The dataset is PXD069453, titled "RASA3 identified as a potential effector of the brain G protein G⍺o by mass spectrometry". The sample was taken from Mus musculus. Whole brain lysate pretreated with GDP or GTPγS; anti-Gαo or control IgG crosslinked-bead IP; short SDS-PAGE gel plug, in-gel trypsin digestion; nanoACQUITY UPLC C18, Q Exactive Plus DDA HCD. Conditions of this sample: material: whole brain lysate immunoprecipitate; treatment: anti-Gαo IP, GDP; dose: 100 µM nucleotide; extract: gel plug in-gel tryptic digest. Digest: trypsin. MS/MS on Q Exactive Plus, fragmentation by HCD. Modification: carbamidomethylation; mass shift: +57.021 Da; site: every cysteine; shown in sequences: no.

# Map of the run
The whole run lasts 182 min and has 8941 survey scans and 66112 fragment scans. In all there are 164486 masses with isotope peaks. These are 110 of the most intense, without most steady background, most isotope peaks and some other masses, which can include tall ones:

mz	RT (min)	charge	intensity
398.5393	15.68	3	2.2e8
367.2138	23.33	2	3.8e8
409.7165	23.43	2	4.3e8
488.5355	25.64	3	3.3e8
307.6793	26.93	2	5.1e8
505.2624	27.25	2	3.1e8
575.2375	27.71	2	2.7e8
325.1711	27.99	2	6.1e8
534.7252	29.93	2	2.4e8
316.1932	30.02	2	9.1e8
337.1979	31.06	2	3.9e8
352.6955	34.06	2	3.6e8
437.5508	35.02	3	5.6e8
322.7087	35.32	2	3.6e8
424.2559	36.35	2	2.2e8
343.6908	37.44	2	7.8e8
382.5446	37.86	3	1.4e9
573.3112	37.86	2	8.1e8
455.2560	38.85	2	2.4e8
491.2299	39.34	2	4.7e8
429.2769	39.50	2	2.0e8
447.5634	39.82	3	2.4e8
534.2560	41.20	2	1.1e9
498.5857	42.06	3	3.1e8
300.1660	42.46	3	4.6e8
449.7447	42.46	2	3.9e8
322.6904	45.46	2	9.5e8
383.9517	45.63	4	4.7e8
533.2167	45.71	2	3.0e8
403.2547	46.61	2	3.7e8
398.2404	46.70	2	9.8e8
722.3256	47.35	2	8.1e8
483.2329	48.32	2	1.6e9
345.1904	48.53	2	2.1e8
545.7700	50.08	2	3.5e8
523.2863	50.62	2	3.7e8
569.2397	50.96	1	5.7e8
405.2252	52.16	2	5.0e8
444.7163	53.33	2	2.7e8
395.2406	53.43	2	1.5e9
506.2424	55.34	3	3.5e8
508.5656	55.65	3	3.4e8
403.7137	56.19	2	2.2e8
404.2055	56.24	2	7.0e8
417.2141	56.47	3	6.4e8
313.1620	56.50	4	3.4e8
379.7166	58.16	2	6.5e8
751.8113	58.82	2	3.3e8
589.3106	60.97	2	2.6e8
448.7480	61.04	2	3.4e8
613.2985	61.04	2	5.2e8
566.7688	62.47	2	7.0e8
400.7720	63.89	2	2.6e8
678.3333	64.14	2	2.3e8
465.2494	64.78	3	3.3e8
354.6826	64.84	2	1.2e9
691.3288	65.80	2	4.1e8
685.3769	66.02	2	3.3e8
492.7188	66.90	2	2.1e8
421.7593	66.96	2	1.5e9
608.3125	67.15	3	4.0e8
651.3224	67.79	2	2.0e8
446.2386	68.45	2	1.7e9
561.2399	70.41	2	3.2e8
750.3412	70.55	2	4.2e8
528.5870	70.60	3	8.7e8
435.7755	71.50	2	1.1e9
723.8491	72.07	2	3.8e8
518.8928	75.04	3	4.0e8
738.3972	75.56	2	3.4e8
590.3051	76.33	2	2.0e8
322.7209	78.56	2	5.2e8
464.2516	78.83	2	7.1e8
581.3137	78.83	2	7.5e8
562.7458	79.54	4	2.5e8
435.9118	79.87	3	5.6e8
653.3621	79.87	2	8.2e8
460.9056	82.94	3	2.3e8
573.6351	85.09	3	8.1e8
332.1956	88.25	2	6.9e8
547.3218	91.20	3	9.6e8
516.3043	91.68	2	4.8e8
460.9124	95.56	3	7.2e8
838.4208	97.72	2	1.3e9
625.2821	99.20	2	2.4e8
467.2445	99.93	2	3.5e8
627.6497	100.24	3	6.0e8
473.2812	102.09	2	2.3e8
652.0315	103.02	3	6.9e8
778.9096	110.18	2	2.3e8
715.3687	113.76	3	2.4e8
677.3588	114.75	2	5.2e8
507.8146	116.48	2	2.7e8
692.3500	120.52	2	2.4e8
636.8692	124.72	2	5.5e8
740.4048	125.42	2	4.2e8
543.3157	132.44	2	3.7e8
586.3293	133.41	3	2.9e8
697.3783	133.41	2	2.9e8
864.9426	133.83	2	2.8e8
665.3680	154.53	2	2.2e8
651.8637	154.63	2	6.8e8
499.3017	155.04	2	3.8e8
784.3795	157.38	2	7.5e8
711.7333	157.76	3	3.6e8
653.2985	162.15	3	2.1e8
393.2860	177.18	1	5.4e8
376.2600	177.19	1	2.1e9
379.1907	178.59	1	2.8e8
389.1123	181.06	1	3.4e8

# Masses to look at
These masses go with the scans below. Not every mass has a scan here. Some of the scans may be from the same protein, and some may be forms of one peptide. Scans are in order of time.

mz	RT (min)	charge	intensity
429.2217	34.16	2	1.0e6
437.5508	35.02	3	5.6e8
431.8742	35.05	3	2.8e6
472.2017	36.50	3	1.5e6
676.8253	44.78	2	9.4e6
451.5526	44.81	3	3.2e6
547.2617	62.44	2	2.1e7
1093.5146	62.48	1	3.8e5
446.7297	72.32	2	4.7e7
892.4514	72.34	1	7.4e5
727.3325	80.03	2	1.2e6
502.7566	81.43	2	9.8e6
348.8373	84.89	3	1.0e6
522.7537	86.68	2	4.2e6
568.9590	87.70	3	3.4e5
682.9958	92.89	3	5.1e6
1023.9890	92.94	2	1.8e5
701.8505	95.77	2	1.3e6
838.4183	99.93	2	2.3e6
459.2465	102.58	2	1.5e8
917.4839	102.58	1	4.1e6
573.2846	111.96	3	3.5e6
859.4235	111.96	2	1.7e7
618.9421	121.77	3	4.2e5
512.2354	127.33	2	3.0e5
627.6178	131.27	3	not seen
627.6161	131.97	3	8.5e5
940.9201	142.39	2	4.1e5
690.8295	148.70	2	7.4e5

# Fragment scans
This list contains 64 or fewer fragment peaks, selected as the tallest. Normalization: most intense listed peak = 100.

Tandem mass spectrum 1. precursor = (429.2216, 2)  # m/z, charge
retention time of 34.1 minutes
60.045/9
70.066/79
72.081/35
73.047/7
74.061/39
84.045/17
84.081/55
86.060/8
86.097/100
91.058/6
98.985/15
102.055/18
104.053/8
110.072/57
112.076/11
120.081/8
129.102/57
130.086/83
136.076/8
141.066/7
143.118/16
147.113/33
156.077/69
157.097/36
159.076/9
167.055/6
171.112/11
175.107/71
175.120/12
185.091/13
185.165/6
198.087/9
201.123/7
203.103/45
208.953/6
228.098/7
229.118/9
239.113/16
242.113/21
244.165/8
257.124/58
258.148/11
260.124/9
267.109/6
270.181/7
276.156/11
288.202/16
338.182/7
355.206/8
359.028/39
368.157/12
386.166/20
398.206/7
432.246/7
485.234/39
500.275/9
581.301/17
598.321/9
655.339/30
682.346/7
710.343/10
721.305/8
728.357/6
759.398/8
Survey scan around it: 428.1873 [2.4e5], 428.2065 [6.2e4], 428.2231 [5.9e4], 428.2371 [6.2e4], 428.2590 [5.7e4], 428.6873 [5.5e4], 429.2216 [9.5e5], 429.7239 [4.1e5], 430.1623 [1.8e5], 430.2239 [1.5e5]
Peaks accounted for:
156.077  y1 +H
257.124  y2 +T
386.166  y3 +E
485.234  y4 +V
598.321  y5 +I
655.339  y6 +G
203.103  b2 +TT
260.124  b3 +G
239.113  y2-H2O
368.157  y3-H2O
185.091  b2-H2O
242.113  b3-H2O
74.061  a1
175.107  a2
141.066  internal TG-H2O
143.118  internal GI-CO
159.076  internal TG
171.112  internal GI
201.123  internal VE-CO
229.118  internal VE
270.181  internal GIV
72.081  imm(V)
84.045  imm(E-H2O)
86.097  imm(L/I)
102.055  imm(E)
110.072  imm(H)
ID: TTGIVETH
Estimated confidence: 99%
Could also be: -

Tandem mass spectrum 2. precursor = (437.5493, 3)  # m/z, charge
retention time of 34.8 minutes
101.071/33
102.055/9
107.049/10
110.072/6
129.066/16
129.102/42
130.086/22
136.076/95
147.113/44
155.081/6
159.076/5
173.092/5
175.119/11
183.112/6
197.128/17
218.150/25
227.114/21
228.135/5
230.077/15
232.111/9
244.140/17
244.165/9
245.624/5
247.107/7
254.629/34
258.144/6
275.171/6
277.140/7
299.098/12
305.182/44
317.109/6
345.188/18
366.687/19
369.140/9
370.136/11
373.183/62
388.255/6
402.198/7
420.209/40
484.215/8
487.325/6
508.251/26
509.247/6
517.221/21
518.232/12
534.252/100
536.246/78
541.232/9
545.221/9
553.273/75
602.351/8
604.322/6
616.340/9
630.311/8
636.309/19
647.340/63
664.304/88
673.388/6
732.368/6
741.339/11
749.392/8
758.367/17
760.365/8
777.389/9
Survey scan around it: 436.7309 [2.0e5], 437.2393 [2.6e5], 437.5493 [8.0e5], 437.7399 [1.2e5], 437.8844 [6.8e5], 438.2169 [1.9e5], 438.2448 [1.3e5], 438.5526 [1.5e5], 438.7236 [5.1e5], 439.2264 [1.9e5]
Peaks accounted for:
147.113  y1 +K
218.150  y2 +A
305.182  y3 +S
420.209  y4 +D
534.252  y5 +N
647.340  y6 +L
244.140  b2 +SR
373.183  b3 +E
536.246  b4 +Y
664.304  b5 +Q
777.389  b6 +L
129.102  y1-H2O
130.086  y1-NH3
402.198  y4-H2O
517.221  y5-NH3
630.311  y6-NH3
758.367  y7-NH3
227.114  b2-NH3
518.232  b4-H2O
760.365  b6-NH3
345.188  a3
508.251  a4
636.309  a5
749.392  a6
159.076  internal SA
228.135  internal LN
230.077  internal ND
299.098  internal NDS-H2O
317.109  internal NDS
101.071  imm(Q)
102.055  imm(E)
136.076  imm(Y)
ID: SREYQLNDSAK
Estimated confidence: 99%
Could also be: -

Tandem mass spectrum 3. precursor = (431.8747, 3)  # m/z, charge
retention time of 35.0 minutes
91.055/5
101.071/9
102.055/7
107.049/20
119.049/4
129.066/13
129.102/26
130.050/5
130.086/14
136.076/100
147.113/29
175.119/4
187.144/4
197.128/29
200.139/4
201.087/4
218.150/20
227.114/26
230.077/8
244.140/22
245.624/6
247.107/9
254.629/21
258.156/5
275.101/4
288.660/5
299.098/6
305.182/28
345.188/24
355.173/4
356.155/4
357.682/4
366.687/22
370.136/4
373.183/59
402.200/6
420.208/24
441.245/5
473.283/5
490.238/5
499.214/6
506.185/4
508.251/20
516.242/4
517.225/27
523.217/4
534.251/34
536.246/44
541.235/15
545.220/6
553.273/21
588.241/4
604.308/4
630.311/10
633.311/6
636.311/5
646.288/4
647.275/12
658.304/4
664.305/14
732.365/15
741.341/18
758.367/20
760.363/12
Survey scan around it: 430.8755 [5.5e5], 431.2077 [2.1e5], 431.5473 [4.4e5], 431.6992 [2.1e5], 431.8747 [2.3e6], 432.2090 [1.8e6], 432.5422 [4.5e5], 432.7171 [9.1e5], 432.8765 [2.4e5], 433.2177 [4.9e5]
Peaks accounted for:
147.113  y1 +K
218.150  y2 +A
305.182  y3 +S
420.208  y4 +D
517.225  y5 +N(-17.03)
630.311  y6 +L
758.367  y7 +Q
244.140  b2 +SR
373.183  b3 +E
536.246  b4 +Y
664.305  b5 +Q
129.102  y1-H2O
130.086  y1-NH3
200.139  y2-H2O
402.200  y4-H2O
499.214  y5-H2O
741.341  y7-NH3
227.114  b2-NH3
355.173  b3-H2O
356.155  b3-NH3
646.288  b5-H2O
647.275  b5-NH3
760.363  b6-NH3
345.188  a3
508.251  a4
636.311  a5
101.071  imm(Q)
102.055  imm(E)
136.076  imm(Y)
ID: SREYQLN(-17.03)DSAK
Estimated confidence: 35%
Could also be: SREYQ(-17.03)LNDSAK (20%); something unlisted (45%)
Positional isomers that this scan does not fully resolve.

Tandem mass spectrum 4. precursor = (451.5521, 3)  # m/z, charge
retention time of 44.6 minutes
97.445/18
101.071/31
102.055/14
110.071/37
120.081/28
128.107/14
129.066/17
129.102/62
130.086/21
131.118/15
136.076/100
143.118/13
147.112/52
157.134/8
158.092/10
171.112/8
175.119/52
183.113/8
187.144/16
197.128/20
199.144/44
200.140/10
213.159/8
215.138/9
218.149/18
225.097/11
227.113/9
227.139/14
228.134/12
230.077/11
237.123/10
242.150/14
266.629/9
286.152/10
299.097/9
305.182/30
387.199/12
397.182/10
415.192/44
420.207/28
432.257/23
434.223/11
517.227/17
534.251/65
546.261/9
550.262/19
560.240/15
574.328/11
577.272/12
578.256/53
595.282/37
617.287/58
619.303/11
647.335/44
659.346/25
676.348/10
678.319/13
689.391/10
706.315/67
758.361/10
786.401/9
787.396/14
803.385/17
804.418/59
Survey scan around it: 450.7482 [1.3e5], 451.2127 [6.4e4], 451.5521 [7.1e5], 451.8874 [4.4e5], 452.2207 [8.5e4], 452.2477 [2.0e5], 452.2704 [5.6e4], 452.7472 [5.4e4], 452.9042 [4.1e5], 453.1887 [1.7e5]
Relative to scan 2, the neutral mass is about 42.01 Da heavier. Shared peaks include that scan's y1, y2, y3, y4, y5 and y6. Moved by the same mass: scan 2's b2 to 286.152, b3 to 415.192, b4 to 578.256, b5 to 706.315.
Peaks accounted for:
147.112  y1 +K
218.149  y2 +A
305.182  y3 +S
420.207  y4 +D
534.251  y5 +N
647.335  y6 +L
286.152  b2 +(+42.01)-SR
415.192  b3 +E
578.256  b4 +Y
706.315  b5 +Q
129.102  y1-H2O
130.086  y1-NH3
200.140  y2-H2O
517.227  y5-NH3
758.361  y7-NH3
397.182  b3-H2O
560.240  b4-H2O
102.055  a1
387.199  a3
550.262  a4
678.319  a5
228.134  internal LN
230.077  internal ND
242.150  internal QL
577.272  internal REYQ
101.071  imm(Q)
136.076  imm(Y)
ID: (+42.01)-SREYQLNDSAK
Estimated confidence: 90%
Could also be: -

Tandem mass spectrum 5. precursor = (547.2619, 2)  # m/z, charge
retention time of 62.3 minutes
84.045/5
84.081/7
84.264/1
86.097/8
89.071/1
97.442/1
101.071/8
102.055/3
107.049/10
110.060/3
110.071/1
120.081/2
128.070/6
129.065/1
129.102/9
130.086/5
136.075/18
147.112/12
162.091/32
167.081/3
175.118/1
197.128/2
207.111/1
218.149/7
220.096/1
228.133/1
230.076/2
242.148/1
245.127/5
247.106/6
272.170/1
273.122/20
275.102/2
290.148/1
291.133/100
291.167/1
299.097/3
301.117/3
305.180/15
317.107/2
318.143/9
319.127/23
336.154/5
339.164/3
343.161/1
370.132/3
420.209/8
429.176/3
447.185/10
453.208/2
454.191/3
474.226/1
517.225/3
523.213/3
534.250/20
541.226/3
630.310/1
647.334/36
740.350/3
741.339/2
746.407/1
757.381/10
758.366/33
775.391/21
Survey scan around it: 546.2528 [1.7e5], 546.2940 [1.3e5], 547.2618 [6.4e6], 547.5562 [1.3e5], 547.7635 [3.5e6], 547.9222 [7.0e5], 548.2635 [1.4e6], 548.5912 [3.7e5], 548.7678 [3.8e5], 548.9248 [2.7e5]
Against scan 2, the neutral mass is about 217.12 Da lighter. Shared peaks include that scan's y1, y2, y3, y4, y5 and y6. Shifted by that mass: that scan's b4 to 319.127 (b2 here), b5 to 447.185 (b3 here).
Peaks accounted for:
147.112  y1 +K
218.149  y2 +A
305.180  y3 +S
420.209  y4 +D
534.250  y5 +N
647.334  y6 +L
775.391  y7 +Q
319.127  b2 +(+26.02)-EY
447.185  b3 +Q
129.102  y1-H2O
130.086  y1-NH3
517.225  y5-NH3
630.310  y6-NH3
757.381  y7-H2O
758.366  y7-NH3
301.117  b2-H2O
429.176  b3-H2O
128.070  a1
291.133  a2
228.133  internal LN
230.076  internal ND
242.148  internal QL
299.097  internal NDS-H2O
317.107  internal NDS
343.161  internal LND
84.045  imm(E-H2O)
84.081  imm(K-NH3)
86.097  imm(L/I)
101.071  imm(Q)
102.055  imm(E)
136.075  imm(Y)
ID: (+26.02)-EYQLNDSAK
Estimated confidence: 85%
Could also be: something unlisted (15%)

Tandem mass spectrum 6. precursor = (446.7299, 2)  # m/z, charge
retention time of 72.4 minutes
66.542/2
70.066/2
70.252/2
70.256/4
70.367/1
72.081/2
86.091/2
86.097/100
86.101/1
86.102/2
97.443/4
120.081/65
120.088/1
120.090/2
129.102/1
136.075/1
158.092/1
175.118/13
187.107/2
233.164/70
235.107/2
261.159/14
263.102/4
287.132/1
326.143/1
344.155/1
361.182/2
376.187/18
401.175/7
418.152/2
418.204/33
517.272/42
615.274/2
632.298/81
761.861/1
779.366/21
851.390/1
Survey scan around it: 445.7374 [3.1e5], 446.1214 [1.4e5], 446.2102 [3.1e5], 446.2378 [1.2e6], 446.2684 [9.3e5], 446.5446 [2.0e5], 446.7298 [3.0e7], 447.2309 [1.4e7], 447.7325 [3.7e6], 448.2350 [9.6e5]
Peaks accounted for:
175.118  y1 +R
361.182  y3 +GQ(+0.98)
418.204  y4 +G
517.272  y5 +V
632.298  y6 +D
779.366  y7 +F
261.159  b2 +LF
376.187  b3 +D
158.092  y1-NH3
287.132  y2-NH3
344.155  y3-NH3
401.175  y4-NH3
615.274  y6-NH3
233.164  a2
235.107  internal FD-CO
263.102  internal FD
72.081  imm(V)
86.097  imm(L/I)
120.081  imm(F)
ID: LFDVGGQ(+0.98)R
Estimated confidence: 98%
Could also be: -

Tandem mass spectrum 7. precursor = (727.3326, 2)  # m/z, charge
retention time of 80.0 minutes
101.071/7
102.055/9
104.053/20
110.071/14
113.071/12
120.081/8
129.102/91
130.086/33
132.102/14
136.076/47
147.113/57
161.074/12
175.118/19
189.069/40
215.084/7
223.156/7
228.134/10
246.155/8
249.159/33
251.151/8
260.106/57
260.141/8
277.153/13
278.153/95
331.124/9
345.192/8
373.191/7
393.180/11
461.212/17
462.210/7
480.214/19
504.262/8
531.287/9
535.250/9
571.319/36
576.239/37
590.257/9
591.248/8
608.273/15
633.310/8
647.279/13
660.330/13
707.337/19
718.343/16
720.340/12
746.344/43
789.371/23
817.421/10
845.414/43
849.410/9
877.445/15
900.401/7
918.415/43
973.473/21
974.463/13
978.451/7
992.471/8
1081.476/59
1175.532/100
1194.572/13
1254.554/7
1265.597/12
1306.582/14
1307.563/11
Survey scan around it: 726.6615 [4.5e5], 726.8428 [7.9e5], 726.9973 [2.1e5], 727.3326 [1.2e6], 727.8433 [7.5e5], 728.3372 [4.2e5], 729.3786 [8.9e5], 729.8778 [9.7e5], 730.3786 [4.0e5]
Peaks accounted for:
175.118  y1 +R
531.287  y4 +QVE
660.330  y5 +E
789.371  y6 +E
918.415  y7 +E
1081.476  y8 +Y
1194.572  y9 +L
1265.597  y10 +A
633.310  y10^2
189.069  b2 +GM
260.106  b3 +A
373.191  b4 +L
900.401  y7-H2O
647.279  b6-H2O
161.074  a2
345.192  a4
101.071  imm(Q)
102.055  imm(E)
104.053  imm(M)
136.076  imm(Y)
ID: GMALYEEEQVER
Estimated confidence: 99%
Could also be: -

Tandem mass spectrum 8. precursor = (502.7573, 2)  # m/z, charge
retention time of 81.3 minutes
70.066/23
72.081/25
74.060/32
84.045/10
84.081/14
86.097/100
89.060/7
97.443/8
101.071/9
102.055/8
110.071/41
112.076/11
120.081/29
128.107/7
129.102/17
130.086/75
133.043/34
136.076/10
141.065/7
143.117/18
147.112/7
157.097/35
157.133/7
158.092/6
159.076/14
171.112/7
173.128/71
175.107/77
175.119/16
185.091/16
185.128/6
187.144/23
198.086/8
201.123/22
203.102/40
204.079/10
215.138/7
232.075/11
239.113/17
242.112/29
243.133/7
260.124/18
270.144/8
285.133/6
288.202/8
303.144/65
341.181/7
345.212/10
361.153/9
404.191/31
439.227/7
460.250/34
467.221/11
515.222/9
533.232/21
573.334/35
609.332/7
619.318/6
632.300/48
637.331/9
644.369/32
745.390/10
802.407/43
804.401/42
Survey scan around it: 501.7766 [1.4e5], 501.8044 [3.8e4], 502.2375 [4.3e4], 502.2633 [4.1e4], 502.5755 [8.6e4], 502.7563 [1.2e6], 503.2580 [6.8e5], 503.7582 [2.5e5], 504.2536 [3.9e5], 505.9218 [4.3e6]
Against scan 1, this peptide measures about 147.07 Da heavier. Shared peaks include scan 1's b2 and b3. Moved by the same mass: scan 1's y1 to 303.144 (y2 here), y2 to 404.191 (y3 here), y3 to 533.232 (y4 here), y4 to 632.300 (y5 here), y5 to 745.390 (y6 here).
Peaks accounted for:
303.144  y2 +HF
404.191  y3 +T
533.232  y4 +E
632.300  y5 +V
745.390  y6 +I
802.407  y7 +G
203.102  b2 +TT
260.124  b3 +G
285.133  y2-H2O
515.222  y4-H2O
185.091  b2-H2O
242.112  b3-H2O
74.060  a1
175.107  a2
141.065  internal TG-H2O
143.117  internal GI-CO
159.076  internal TG
171.112  internal GI
239.113  internal TH
467.221  internal VETH
72.081  imm(V)
84.045  imm(E-H2O)
86.097  imm(L/I)
102.055  imm(E)
110.071  imm(H)
120.081  imm(F)
ID: TTGIVETHF
Estimated confidence: 99%
Could also be: -

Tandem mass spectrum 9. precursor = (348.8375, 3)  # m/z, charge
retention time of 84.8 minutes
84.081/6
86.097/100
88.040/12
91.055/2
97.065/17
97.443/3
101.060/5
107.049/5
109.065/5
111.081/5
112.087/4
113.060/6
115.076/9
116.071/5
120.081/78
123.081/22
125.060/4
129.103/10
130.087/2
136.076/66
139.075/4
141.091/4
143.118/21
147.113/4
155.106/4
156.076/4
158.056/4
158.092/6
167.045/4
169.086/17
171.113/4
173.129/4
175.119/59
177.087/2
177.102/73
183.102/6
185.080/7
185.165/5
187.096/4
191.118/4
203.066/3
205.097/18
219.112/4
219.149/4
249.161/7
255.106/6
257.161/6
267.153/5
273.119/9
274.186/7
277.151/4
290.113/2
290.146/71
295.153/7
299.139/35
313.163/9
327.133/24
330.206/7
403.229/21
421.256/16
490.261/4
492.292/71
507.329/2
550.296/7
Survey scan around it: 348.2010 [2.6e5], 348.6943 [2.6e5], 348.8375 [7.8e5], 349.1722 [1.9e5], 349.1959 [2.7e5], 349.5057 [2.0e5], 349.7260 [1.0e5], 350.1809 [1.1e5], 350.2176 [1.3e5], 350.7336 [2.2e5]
Peaks accounted for:
175.119  y1 +R
290.146  y2 +D
403.229  y3 +L
490.261  y4 +S
327.133  b2 +YY
158.092  y1-NH3
273.119  y2-NH3
299.139  a2
203.066  internal DS
86.097  imm(L/I)
88.040  imm(D)
112.087  imm(R-NH3)
136.076  imm(Y)
ID: YYLDSLDR
Estimated confidence: 98%
Could also be: -

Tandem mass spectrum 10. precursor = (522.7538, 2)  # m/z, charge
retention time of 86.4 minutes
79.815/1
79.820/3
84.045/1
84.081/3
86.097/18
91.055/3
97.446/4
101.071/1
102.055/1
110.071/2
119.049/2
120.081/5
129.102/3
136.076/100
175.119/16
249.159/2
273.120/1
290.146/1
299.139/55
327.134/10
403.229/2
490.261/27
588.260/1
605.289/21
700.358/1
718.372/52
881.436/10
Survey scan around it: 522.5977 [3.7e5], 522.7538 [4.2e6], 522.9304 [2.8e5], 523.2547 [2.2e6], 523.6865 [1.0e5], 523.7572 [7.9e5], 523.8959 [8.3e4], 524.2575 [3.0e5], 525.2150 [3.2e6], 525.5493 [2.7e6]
Same neutral mass as scan 9, at another charge, but 2 min later. Shared peaks include that scan's b2, y1, y2, y3 and y4.
Peaks accounted for:
175.119  y1 +R
290.146  y2 +D
403.229  y3 +L
490.261  y4 +S
605.289  y5 +D
718.372  y6 +L
881.436  y7 +Y
327.134  b2 +YY
273.120  y2-NH3
588.260  y5-NH3
700.358  y6-H2O
299.139  a2
86.097  imm(L/I)
136.076  imm(Y)
ID: YYLDSLDR
Estimated confidence: 99%
Could also be: -

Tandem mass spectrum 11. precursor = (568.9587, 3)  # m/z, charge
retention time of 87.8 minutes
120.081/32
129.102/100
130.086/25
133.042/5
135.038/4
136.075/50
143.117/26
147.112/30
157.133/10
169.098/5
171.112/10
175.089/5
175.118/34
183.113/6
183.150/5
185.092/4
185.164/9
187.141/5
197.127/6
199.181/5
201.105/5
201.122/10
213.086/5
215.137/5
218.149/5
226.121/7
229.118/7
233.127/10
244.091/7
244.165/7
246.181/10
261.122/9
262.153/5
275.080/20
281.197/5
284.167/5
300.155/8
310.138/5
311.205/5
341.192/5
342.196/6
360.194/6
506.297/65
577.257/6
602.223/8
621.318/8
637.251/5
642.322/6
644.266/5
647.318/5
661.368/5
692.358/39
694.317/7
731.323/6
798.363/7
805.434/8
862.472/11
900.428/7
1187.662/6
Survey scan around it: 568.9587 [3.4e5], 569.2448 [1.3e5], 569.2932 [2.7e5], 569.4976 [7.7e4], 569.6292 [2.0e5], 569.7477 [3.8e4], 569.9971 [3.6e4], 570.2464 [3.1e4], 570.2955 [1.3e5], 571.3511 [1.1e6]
Peaks accounted for:
147.112  y1 +K
246.181  y2 +V
506.297  y4 +PY
621.318  y5 +D
692.358  y6 +A
805.434  y7 +L
862.472  y8 +G
171.112  b2 +GL
642.322  b6
900.428  b9 +SNG
129.102  y1-H2O
130.086  y1-NH3
281.197  b3-H2O
143.117  a2
185.092  internal DP-CO
213.086  internal DP
233.127  internal PY-CO
261.122  internal PY
300.155  internal LAD
360.194  internal PYV
602.223  internal PMDSNG
136.075  imm(Y)
ID: GLKPMDSNGLADPYVK
Estimated confidence: 99%
Could also be: -

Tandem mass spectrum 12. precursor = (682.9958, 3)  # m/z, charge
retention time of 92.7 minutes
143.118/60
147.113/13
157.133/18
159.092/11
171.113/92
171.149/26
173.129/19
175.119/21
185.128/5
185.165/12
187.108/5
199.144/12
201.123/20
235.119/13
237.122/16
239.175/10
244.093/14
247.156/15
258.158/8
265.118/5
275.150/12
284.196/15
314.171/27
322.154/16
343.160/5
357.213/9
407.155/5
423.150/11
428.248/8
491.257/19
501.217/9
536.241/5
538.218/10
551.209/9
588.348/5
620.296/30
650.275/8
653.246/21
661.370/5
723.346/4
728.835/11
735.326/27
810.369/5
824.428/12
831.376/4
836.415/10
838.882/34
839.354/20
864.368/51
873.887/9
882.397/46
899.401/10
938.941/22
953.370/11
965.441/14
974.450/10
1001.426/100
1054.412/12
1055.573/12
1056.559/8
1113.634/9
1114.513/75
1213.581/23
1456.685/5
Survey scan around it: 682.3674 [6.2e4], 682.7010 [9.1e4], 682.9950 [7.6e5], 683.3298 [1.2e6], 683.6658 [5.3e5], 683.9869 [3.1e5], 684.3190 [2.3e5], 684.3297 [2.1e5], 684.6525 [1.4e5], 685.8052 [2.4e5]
Peaks accounted for:
175.119  y1 +R
491.257  y4 +TTN
620.296  y5 +E
735.326  y6 +D
864.368  y7 +E
1001.426  y8 +H
501.217  y8^2
1114.513  y9 +L
1213.581  y10 +V
728.835  y12^2 +DQ
810.369  y13^2 +Y
838.882  y14^2 +G
882.397  y15^2 +S
938.941  y16^2 +L
974.450  y17^2 +A
171.113  b2 +VA
284.196  b3 +L
428.248  b5 +SG
873.887  y15-NH3^2
965.441  y17-H2O^2
143.118  a2
157.133  internal AL-CO
173.129  internal LS-CO
185.128  internal AL
201.123  internal LS
244.093  internal DQ
343.160  internal DQV
407.155  internal YDQ
423.150  internal SGYD
ID: VALSGYDQVLHEDETTNR
Estimated confidence: 99%
Could also be: -

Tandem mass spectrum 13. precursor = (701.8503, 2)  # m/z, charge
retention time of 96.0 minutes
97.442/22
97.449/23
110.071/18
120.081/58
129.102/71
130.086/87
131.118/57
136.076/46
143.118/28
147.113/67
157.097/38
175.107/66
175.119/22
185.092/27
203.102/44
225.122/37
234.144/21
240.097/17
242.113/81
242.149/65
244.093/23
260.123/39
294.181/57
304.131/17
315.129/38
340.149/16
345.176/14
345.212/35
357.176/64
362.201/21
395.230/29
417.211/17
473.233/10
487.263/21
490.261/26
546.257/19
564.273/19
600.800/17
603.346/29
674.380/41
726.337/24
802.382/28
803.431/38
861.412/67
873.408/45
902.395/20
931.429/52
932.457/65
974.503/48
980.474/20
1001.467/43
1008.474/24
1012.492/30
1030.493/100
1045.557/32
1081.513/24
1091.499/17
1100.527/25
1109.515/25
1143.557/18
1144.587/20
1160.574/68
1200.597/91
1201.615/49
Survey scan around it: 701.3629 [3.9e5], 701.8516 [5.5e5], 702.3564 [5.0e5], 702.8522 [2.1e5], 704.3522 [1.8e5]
Relative to scan 8, the neutral mass is about 398.19 Da heavier. The peaks in common include scan 8's b2 and b3. Shifted by that mass: that scan's y4 to 931.429 (y7 here), y5 to 1030.493 (y8 here), y7 to 1200.597 (y10 here).
Peaks accounted for:
147.113  y1 +K
294.181  y2 +F
395.230  y3 +T
931.429  y7
1030.493  y8 +V
1200.597  y10 +GI
600.800  y10^2
203.102  b2 +TT
260.123  b3 +G
861.412  b8
1008.474  b9 +F
1109.515  b10 +T
129.102  y1-H2O
130.086  y1-NH3
1012.492  y8-H2O
185.092  b2-H2O
242.113  b3-H2O
1091.499  b10-H2O
546.257  b10-H2O^2
175.107  a2
980.474  a9
110.071  imm(H)
120.081  imm(F)
ID: TTGIVETHFTFK plus a sodium ion in place of a proton (+21.982 Da), site not determined
Estimated confidence: 90%
Could also be: -

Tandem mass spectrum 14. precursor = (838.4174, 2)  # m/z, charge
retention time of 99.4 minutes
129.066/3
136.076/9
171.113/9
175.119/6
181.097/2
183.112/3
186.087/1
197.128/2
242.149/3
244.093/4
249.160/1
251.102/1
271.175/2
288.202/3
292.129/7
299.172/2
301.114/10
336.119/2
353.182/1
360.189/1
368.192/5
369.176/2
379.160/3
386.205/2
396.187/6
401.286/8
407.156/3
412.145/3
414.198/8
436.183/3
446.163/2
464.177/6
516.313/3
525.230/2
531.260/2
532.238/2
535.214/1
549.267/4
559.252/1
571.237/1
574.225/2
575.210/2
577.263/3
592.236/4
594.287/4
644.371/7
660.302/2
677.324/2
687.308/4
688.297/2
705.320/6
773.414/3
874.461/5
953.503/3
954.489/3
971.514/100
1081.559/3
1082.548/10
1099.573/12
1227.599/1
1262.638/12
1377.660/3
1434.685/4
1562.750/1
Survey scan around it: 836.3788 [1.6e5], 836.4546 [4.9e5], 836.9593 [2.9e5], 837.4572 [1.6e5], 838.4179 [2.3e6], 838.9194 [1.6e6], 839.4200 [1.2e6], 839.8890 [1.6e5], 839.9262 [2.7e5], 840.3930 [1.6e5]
Peaks accounted for:
175.119  y1 +R
288.202  y2 +L
401.286  y3 +I
516.313  y4 +D
644.371  y5 +Q
773.414  y6 +E
874.461  y7 +T
971.514  y8 +P
1099.573  y9 +Q
1262.638  y10 +Y
1377.660  y11 +D
1434.685  y12 +G
1562.750  y14 +GA
171.113  b2 +IG
242.149  b3 +A
299.172  b4 +G
414.198  b5 +D
577.263  b6 +Y
705.320  b7 +Q
271.175  y2-NH3
953.503  y8-H2O
954.489  y8-NH3
1081.559  y9-H2O
1082.548  y9-NH3
396.187  b5-H2O
559.252  b6-H2O
687.308  b7-H2O
688.297  b7-NH3
386.205  a5
549.267  a6
677.324  a7
129.066  internal GA
186.087  internal GAG
244.093  internal QD
292.129  internal YQ
301.114  internal GAGD
336.119  internal GDY
407.156  internal DYQ
464.177  internal GDYQ
571.237  internal PTEQD
136.076  imm(Y)
ID: IGAGDYQPTEQDILR
Estimated confidence: 99%
Could also be: -

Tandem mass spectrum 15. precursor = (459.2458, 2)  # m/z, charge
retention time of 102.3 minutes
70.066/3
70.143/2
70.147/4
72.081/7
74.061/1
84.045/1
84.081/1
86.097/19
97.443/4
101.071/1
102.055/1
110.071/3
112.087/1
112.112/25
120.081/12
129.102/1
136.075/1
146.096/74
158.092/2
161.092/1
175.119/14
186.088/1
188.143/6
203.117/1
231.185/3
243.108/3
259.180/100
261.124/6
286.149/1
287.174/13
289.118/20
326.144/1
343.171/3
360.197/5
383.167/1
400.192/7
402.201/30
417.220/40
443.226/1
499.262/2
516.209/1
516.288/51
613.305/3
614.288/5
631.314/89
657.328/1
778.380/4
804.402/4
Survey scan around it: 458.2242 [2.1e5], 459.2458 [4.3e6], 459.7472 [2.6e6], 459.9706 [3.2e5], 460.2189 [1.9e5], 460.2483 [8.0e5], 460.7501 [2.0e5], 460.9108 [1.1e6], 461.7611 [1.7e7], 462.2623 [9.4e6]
Peaks accounted for:
175.119  y1 +R
360.197  y3 +GQ
417.220  y4 +G
516.288  y5 +V
631.314  y6 +D
778.380  y7 +F
287.174  b2 +(+26.02)-LF
402.201  b3 +D
158.092  y1-NH3
286.149  y2-NH3
343.171  y3-NH3
400.192  y4-NH3
499.262  y5-NH3
613.305  y6-H2O
614.288  y6-NH3
112.112  a1
259.180  a2
186.088  internal GQ
243.108  internal GGQ
72.081  imm(V)
84.045  imm(Q-NH3)
86.097  imm(L/I)
101.071  imm(Q)
112.087  imm(R-NH3)
120.081  imm(F)
ID: (+26.02)-LFDVGGQR
Estimated confidence: 85%
Could also be: something unlisted (15%)

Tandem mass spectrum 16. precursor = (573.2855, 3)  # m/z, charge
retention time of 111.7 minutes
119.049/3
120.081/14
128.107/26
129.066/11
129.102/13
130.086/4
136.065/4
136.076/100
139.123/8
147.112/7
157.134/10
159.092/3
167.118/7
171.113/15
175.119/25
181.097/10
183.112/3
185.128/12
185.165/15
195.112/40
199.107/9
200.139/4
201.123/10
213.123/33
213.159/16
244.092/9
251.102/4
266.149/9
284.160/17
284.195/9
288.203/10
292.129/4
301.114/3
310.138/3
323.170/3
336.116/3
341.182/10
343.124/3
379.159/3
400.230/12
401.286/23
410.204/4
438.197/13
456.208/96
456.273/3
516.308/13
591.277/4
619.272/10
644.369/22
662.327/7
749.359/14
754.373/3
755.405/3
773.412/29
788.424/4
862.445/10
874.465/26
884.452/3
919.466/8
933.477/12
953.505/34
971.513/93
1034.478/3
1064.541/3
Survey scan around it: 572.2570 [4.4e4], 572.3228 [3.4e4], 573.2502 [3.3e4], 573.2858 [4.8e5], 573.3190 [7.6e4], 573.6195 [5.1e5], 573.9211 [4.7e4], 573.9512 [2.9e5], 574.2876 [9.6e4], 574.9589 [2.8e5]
Relative to scan 14, the neutral mass is about 42.01 Da heavier. Shared peaks include scan 14's y1, y2, y3, y4, y5, y6, y7 and y8. Shifted by that mass: scan 14's b2 to 213.123, b3 to 284.160, b4 to 341.182, b5 to 456.208, b6 to 619.272.
Peaks accounted for:
175.119  y1 +R
288.203  y2 +L
401.286  y3 +I
516.308  y4 +D
644.369  y5 +Q
773.412  y6 +E
874.465  y7 +T
971.513  y8 +P
213.123  b2 +(+42.01)-IG
284.160  b3 +A
341.182  b4 +G
456.208  b5 +D
619.272  b6 +Y
755.405  y6-H2O
953.505  y8-H2O
195.112  b2-H2O
266.149  b3-H2O
323.170  b4-H2O
438.197  b5-H2O
128.107  a1
185.128  a2
591.277  a6
129.066  internal GA
171.113  internal PT-CO
181.097  internal PT-H2O
199.107  internal PT
244.092  internal QD
292.129  internal YQ
301.114  internal GAGD
336.116  internal GDY
136.076  imm(Y)
ID: (+42.01)-IGAGDYQPTEQDILR
Estimated confidence: 85%
Could also be: something unlisted (15%)

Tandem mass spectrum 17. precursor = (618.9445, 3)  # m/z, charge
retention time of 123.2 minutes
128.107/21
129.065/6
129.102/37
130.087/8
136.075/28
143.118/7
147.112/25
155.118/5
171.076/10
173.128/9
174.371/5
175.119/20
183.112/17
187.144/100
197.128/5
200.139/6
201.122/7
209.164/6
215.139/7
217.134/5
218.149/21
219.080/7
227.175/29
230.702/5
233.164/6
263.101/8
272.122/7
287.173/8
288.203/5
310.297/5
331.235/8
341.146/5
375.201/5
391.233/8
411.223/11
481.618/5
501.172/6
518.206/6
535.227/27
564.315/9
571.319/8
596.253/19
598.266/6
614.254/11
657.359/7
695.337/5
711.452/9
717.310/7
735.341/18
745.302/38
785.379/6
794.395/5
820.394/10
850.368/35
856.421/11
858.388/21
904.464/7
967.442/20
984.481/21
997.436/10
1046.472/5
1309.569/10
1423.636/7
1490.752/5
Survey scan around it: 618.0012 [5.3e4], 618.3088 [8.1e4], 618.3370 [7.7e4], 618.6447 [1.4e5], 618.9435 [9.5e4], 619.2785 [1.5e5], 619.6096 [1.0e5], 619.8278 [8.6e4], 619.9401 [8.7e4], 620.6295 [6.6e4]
Peaks accounted for:
147.112  y1 +K
375.201  y3 +NN
535.227  y4 +C
735.341  y6 +SI
850.368  y7 +D
997.436  y8 +F
501.172  b4
614.254  b5 +L
745.302  b6 +M
858.388  b7 +L
129.102  y1-H2O
130.087  y1-NH3
518.206  y4-NH3
596.253  b5-H2O
ID: M(+15.99)HESLMLFDSICNNK
Estimated confidence: 98%
Could also be: -

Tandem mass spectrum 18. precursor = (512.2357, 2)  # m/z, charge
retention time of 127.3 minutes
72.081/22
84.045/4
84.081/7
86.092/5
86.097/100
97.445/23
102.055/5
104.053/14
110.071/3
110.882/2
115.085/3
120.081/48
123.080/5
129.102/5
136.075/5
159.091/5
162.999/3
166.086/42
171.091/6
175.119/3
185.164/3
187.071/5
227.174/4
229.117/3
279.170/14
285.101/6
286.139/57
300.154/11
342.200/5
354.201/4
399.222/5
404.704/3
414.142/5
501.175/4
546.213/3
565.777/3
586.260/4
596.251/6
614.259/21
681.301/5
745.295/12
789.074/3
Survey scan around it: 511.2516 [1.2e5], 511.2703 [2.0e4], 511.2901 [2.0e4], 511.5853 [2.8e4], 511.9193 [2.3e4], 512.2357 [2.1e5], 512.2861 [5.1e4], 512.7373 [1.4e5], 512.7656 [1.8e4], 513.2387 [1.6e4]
Relative to scan 17, this peptide measures about 831.35 Da lighter. Recurring here: that scan's b4, b5 and b6. Shifted by that mass: that scan's y8 to 166.086 (y1 here).
Peaks accounted for:
166.086  y1 +F
279.170  y2 +L
285.101  b2 +M(+15.99)H
414.142  b3 +E
501.175  b4 +S
614.259  b5 +L
745.295  b6 +M
596.251  b5-H2O
681.301  b6-CH4SO
586.260  a5
84.045  imm(E-H2O)
86.097  imm(L/I)
102.055  imm(E)
104.053  imm(M)
110.071  imm(H)
120.081  imm(F)
ID: M(+15.99)HESLMLF
Estimated confidence: 98%
Could also be: -

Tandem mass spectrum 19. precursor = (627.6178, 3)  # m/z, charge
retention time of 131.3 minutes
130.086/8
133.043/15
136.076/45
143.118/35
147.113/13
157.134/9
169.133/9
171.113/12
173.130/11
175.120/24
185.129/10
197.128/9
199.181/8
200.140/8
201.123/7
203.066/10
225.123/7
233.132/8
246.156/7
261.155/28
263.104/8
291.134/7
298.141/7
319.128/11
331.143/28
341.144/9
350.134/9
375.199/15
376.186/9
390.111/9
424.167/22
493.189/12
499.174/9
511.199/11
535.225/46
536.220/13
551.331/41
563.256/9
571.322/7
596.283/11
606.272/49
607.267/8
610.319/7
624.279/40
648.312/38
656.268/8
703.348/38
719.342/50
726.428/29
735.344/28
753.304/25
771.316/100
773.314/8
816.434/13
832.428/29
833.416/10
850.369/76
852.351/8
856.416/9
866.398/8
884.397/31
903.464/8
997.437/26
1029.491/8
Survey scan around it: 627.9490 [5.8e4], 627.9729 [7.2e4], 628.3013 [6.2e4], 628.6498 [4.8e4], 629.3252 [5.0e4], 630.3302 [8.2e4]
Against scan 17, the neutral mass is about 26.02 Da heavier. Shared peaks include scan 17's y1, y3, y4, y6, y7 and y8. Moved by the same mass: that scan's b6 to 771.316, b7 to 884.397.
Peaks accounted for:
147.113  y1 +K
261.155  y2 +N
375.199  y3 +N
535.225  y4 +C
648.312  y5 +I
735.344  y6 +S
850.369  y7 +D
997.437  y8 +F
424.167  b3 +(+26.02)-MHE
511.199  b4 +S
624.279  b5 +L
771.316  b6 +M(+15.99)
884.397  b7 +L
130.086  y1-NH3
493.189  b4-H2O
606.272  b5-H2O
753.304  b6-H2O
866.398  b7-H2O
596.283  a5
173.130  internal SL-CO
201.123  internal SL
203.066  internal DS
263.104  internal FD
350.134  internal FDS
376.186  internal LFD
133.043  imm(C(cam))
ID: (+26.02)-MHESLM(+15.99)LFDSICNNK
Estimated confidence: 90%
Could also be: -

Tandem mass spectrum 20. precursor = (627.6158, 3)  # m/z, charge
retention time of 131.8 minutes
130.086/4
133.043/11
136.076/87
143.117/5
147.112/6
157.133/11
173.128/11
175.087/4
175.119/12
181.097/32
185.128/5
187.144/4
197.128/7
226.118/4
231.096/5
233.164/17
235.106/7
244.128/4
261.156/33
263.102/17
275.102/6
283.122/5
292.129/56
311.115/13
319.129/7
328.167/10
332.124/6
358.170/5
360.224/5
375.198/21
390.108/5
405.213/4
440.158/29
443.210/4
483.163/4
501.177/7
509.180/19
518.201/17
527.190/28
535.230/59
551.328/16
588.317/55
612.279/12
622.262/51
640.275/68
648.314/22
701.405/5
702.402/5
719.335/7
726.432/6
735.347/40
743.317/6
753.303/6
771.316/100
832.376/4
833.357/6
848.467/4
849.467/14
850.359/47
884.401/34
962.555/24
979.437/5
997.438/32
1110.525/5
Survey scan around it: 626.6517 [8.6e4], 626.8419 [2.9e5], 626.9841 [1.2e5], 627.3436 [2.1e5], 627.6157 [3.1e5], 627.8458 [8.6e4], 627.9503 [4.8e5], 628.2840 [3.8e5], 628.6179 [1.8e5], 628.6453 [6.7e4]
Against scan 17, the neutral mass is about 26.01 Da heavier. Shared peaks include scan 17's y1, y3, y4, y6 and y8. Moved by the same mass: scan 17's b4 to 527.190, b5 to 640.275, b6 to 771.316, b7 to 884.401.
Peaks accounted for:
147.112  y1 +K
261.156  y2 +N
375.198  y3 +N
535.230  y4 +C
648.314  y5 +I
735.347  y6 +S
997.438  y8 +FD
1110.525  y9 +L
311.115  b2 +(+42.01)-MH
440.158  b3 +E
527.190  b4 +S
640.275  b5 +L
771.316  b6 +M
884.401  b7 +L
130.086  y1-NH3
244.128  y2-NH3
358.170  y3-NH3
518.201  y4-NH3
979.437  y8-H2O
612.279  y10-H2O^2
509.180  b4-H2O
622.262  b5-H2O
753.303  b6-H2O
283.122  a2
743.317  a6
235.106  internal FD-CO
263.102  internal FD
133.043  imm(C(cam))
ID: (+42.01)-MHESLMLFDSICNNK
Estimated confidence: 90%
Could also be: -

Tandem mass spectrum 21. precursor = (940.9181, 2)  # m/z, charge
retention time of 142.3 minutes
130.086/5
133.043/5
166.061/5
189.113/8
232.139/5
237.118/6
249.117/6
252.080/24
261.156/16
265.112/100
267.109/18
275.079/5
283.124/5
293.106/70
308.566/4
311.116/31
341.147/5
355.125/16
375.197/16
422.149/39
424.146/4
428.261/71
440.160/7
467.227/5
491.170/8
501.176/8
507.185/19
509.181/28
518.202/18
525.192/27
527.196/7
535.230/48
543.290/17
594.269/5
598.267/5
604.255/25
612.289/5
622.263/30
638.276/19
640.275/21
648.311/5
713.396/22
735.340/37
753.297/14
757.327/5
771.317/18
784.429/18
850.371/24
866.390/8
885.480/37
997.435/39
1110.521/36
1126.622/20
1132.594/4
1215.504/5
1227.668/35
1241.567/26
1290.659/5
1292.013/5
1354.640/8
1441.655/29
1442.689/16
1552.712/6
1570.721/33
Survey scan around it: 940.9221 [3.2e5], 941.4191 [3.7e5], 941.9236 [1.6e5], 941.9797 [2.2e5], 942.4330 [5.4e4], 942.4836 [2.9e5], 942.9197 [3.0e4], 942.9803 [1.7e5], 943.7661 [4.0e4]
The same neutral mass as scan 20, at another charge, but 10 min later. Recurring here: scan 20's b6, y2, y3, y4, y5, y6, y8 and y9.
Peaks accounted for:
261.156  y2 +NK
375.197  y3 +N
535.230  y4 +C
648.311  y5 +I
735.340  y6 +S
850.371  y7 +D
997.435  y8 +F
1110.521  y9 +L
1241.567  y10 +M
1354.640  y11 +L
1441.655  y12 +S
1570.721  y13 +E
311.116  b2 +(+42.01)-MH
440.160  b3 +E
527.196  b4 +S
640.275  b5 +L
771.317  b6 +M
130.086  y1-NH3
518.202  y4-NH3
612.289  y10-H2O^2
1552.712  y13-H2O
293.106  b2-H2O
422.149  b3-H2O
509.181  b4-H2O
622.263  b5-H2O
753.297  b6-H2O
866.390  b7-H2O
1215.504  b10-H2O
283.124  a2
267.109  internal HE
275.079  internal CN
467.227  internal HESL
133.043  imm(C(cam))
ID: (+42.01)-MHESLMLFDSICNNK
Estimated confidence: 75%
Could also be: something unlisted (25%)

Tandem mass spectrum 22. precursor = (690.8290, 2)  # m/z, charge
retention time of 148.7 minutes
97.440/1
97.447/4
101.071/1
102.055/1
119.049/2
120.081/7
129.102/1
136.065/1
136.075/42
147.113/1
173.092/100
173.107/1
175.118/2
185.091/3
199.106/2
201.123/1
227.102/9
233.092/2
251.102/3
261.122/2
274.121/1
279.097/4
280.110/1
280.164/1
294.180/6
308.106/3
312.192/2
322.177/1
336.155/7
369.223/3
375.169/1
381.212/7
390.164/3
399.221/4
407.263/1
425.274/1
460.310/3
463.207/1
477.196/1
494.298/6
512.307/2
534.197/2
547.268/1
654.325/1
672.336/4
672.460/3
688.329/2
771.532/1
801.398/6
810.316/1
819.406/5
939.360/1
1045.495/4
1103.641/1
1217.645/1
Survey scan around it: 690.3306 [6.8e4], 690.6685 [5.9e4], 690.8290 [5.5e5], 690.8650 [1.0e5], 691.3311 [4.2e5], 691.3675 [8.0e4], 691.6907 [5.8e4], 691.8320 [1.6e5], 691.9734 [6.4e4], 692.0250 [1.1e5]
Peaks accounted for:
173.092  y2 +PG
336.155  y3 +Y
185.091  b2 +SP
399.221  b4 +LT
512.307  b5 +I
672.336  b6 +C
819.406  b7 +F
1045.495  b9 +PE
280.164  b3-H2O
381.212  b4-H2O
494.298  b5-H2O
654.325  b6-H2O
801.398  b7-H2O
199.106  internal PE-CO
227.102  internal PE
261.122  internal YP
274.121  internal IC
280.110  internal CF-CO
294.180  internal PLT-H2O
308.106  internal CF
312.192  internal PLT
375.169  internal TIC
390.164  internal PEY
425.274  internal PLTI
534.197  internal CFPE
102.055  imm(E)
120.081  imm(F)
136.075  imm(Y)
ID: SPLTICFPEYPG
Estimated confidence: 99%
Could also be: -

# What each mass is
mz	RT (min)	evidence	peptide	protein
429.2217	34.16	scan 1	TTGIVETH	Gnao1 (or a close relative)
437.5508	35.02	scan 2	SREYQLNDSAK	Gnao1
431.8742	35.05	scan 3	SREYQLN(-17.03)DSAK (only a guess)	Gnao1, if the peptide is right
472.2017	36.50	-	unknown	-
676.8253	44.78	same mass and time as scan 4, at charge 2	(+42.01)-SREYQLNDSAK	Gnao1
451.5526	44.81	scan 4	(+42.01)-SREYQLNDSAK	Gnao1
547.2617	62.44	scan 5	(+26.02)-EYQLNDSAK	Gnao1
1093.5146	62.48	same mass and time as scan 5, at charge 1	(+26.02)-EYQLNDSAK	Gnao1
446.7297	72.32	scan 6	LFDVGGQ(+0.98)R	Gnao1
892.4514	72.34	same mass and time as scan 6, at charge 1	LFDVGGQ(+0.98)R	Gnao1
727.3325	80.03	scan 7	GMALYEEEQVER	Rph3a
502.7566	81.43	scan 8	TTGIVETHF	Gnao1 (or a close relative)
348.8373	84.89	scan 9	YYLDSLDR	Gnao1
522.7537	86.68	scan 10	YYLDSLDR	Gnao1
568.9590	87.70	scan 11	GLKPMDSNGLADPYVK	Rph3a
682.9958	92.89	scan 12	VALSGYDQVLHEDETTNR	Gnao1
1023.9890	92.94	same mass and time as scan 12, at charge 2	VALSGYDQVLHEDETTNR	Gnao1
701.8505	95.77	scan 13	TTGIVETHFTFK + a sodium ion in place of a proton (+21.982 Da) (site open)	Gnao1 (or a close relative)
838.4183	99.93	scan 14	IGAGDYQPTEQDILR	Gnao1
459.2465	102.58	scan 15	(+26.02)-LFDVGGQR	Gnao1
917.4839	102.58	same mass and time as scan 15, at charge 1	(+26.02)-LFDVGGQR	Gnao1
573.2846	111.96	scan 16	(+42.01)-IGAGDYQPTEQDILR	Gnao1
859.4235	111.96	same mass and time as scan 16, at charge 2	(+42.01)-IGAGDYQPTEQDILR	Gnao1
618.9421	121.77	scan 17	M(+15.99)HESLMLFDSICNNK	Gnao1
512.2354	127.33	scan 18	M(+15.99)HESLMLF	Gnao1
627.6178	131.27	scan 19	(+26.02)-MHESLM(+15.99)LFDSICNNK	Gnao1
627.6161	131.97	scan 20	(+42.01)-MHESLMLFDSICNNK	Gnao1
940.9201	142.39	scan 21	(+42.01)-MHESLMLFDSICNNK (uncertain)	Gnao1, if the peptide is right
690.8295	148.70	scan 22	SPLTICFPEYPG	Gnao1

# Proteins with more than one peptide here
- Scans 1, 2, 4, 5, 6, 8, 9, 10, 12, 13, 14, 15, 16, 17, 18, 19, 20 and 22: 12 peptides of Guanine nucleotide-binding protein G(o) subunit alpha (Gnao1, P18872). These scans cover residues 144-177, 182-193, 199-206, 226-258 and 282-293 of its 354 residues. 3 of the peptides could also come from a close relative. Scans 3 and 21 may belong here too.
- Scans 7 and 11: 2 peptides of Rabphilin-3A (Rph3a, P47708). These scans cover residues 405-420 and 520-531 of its 681 residues.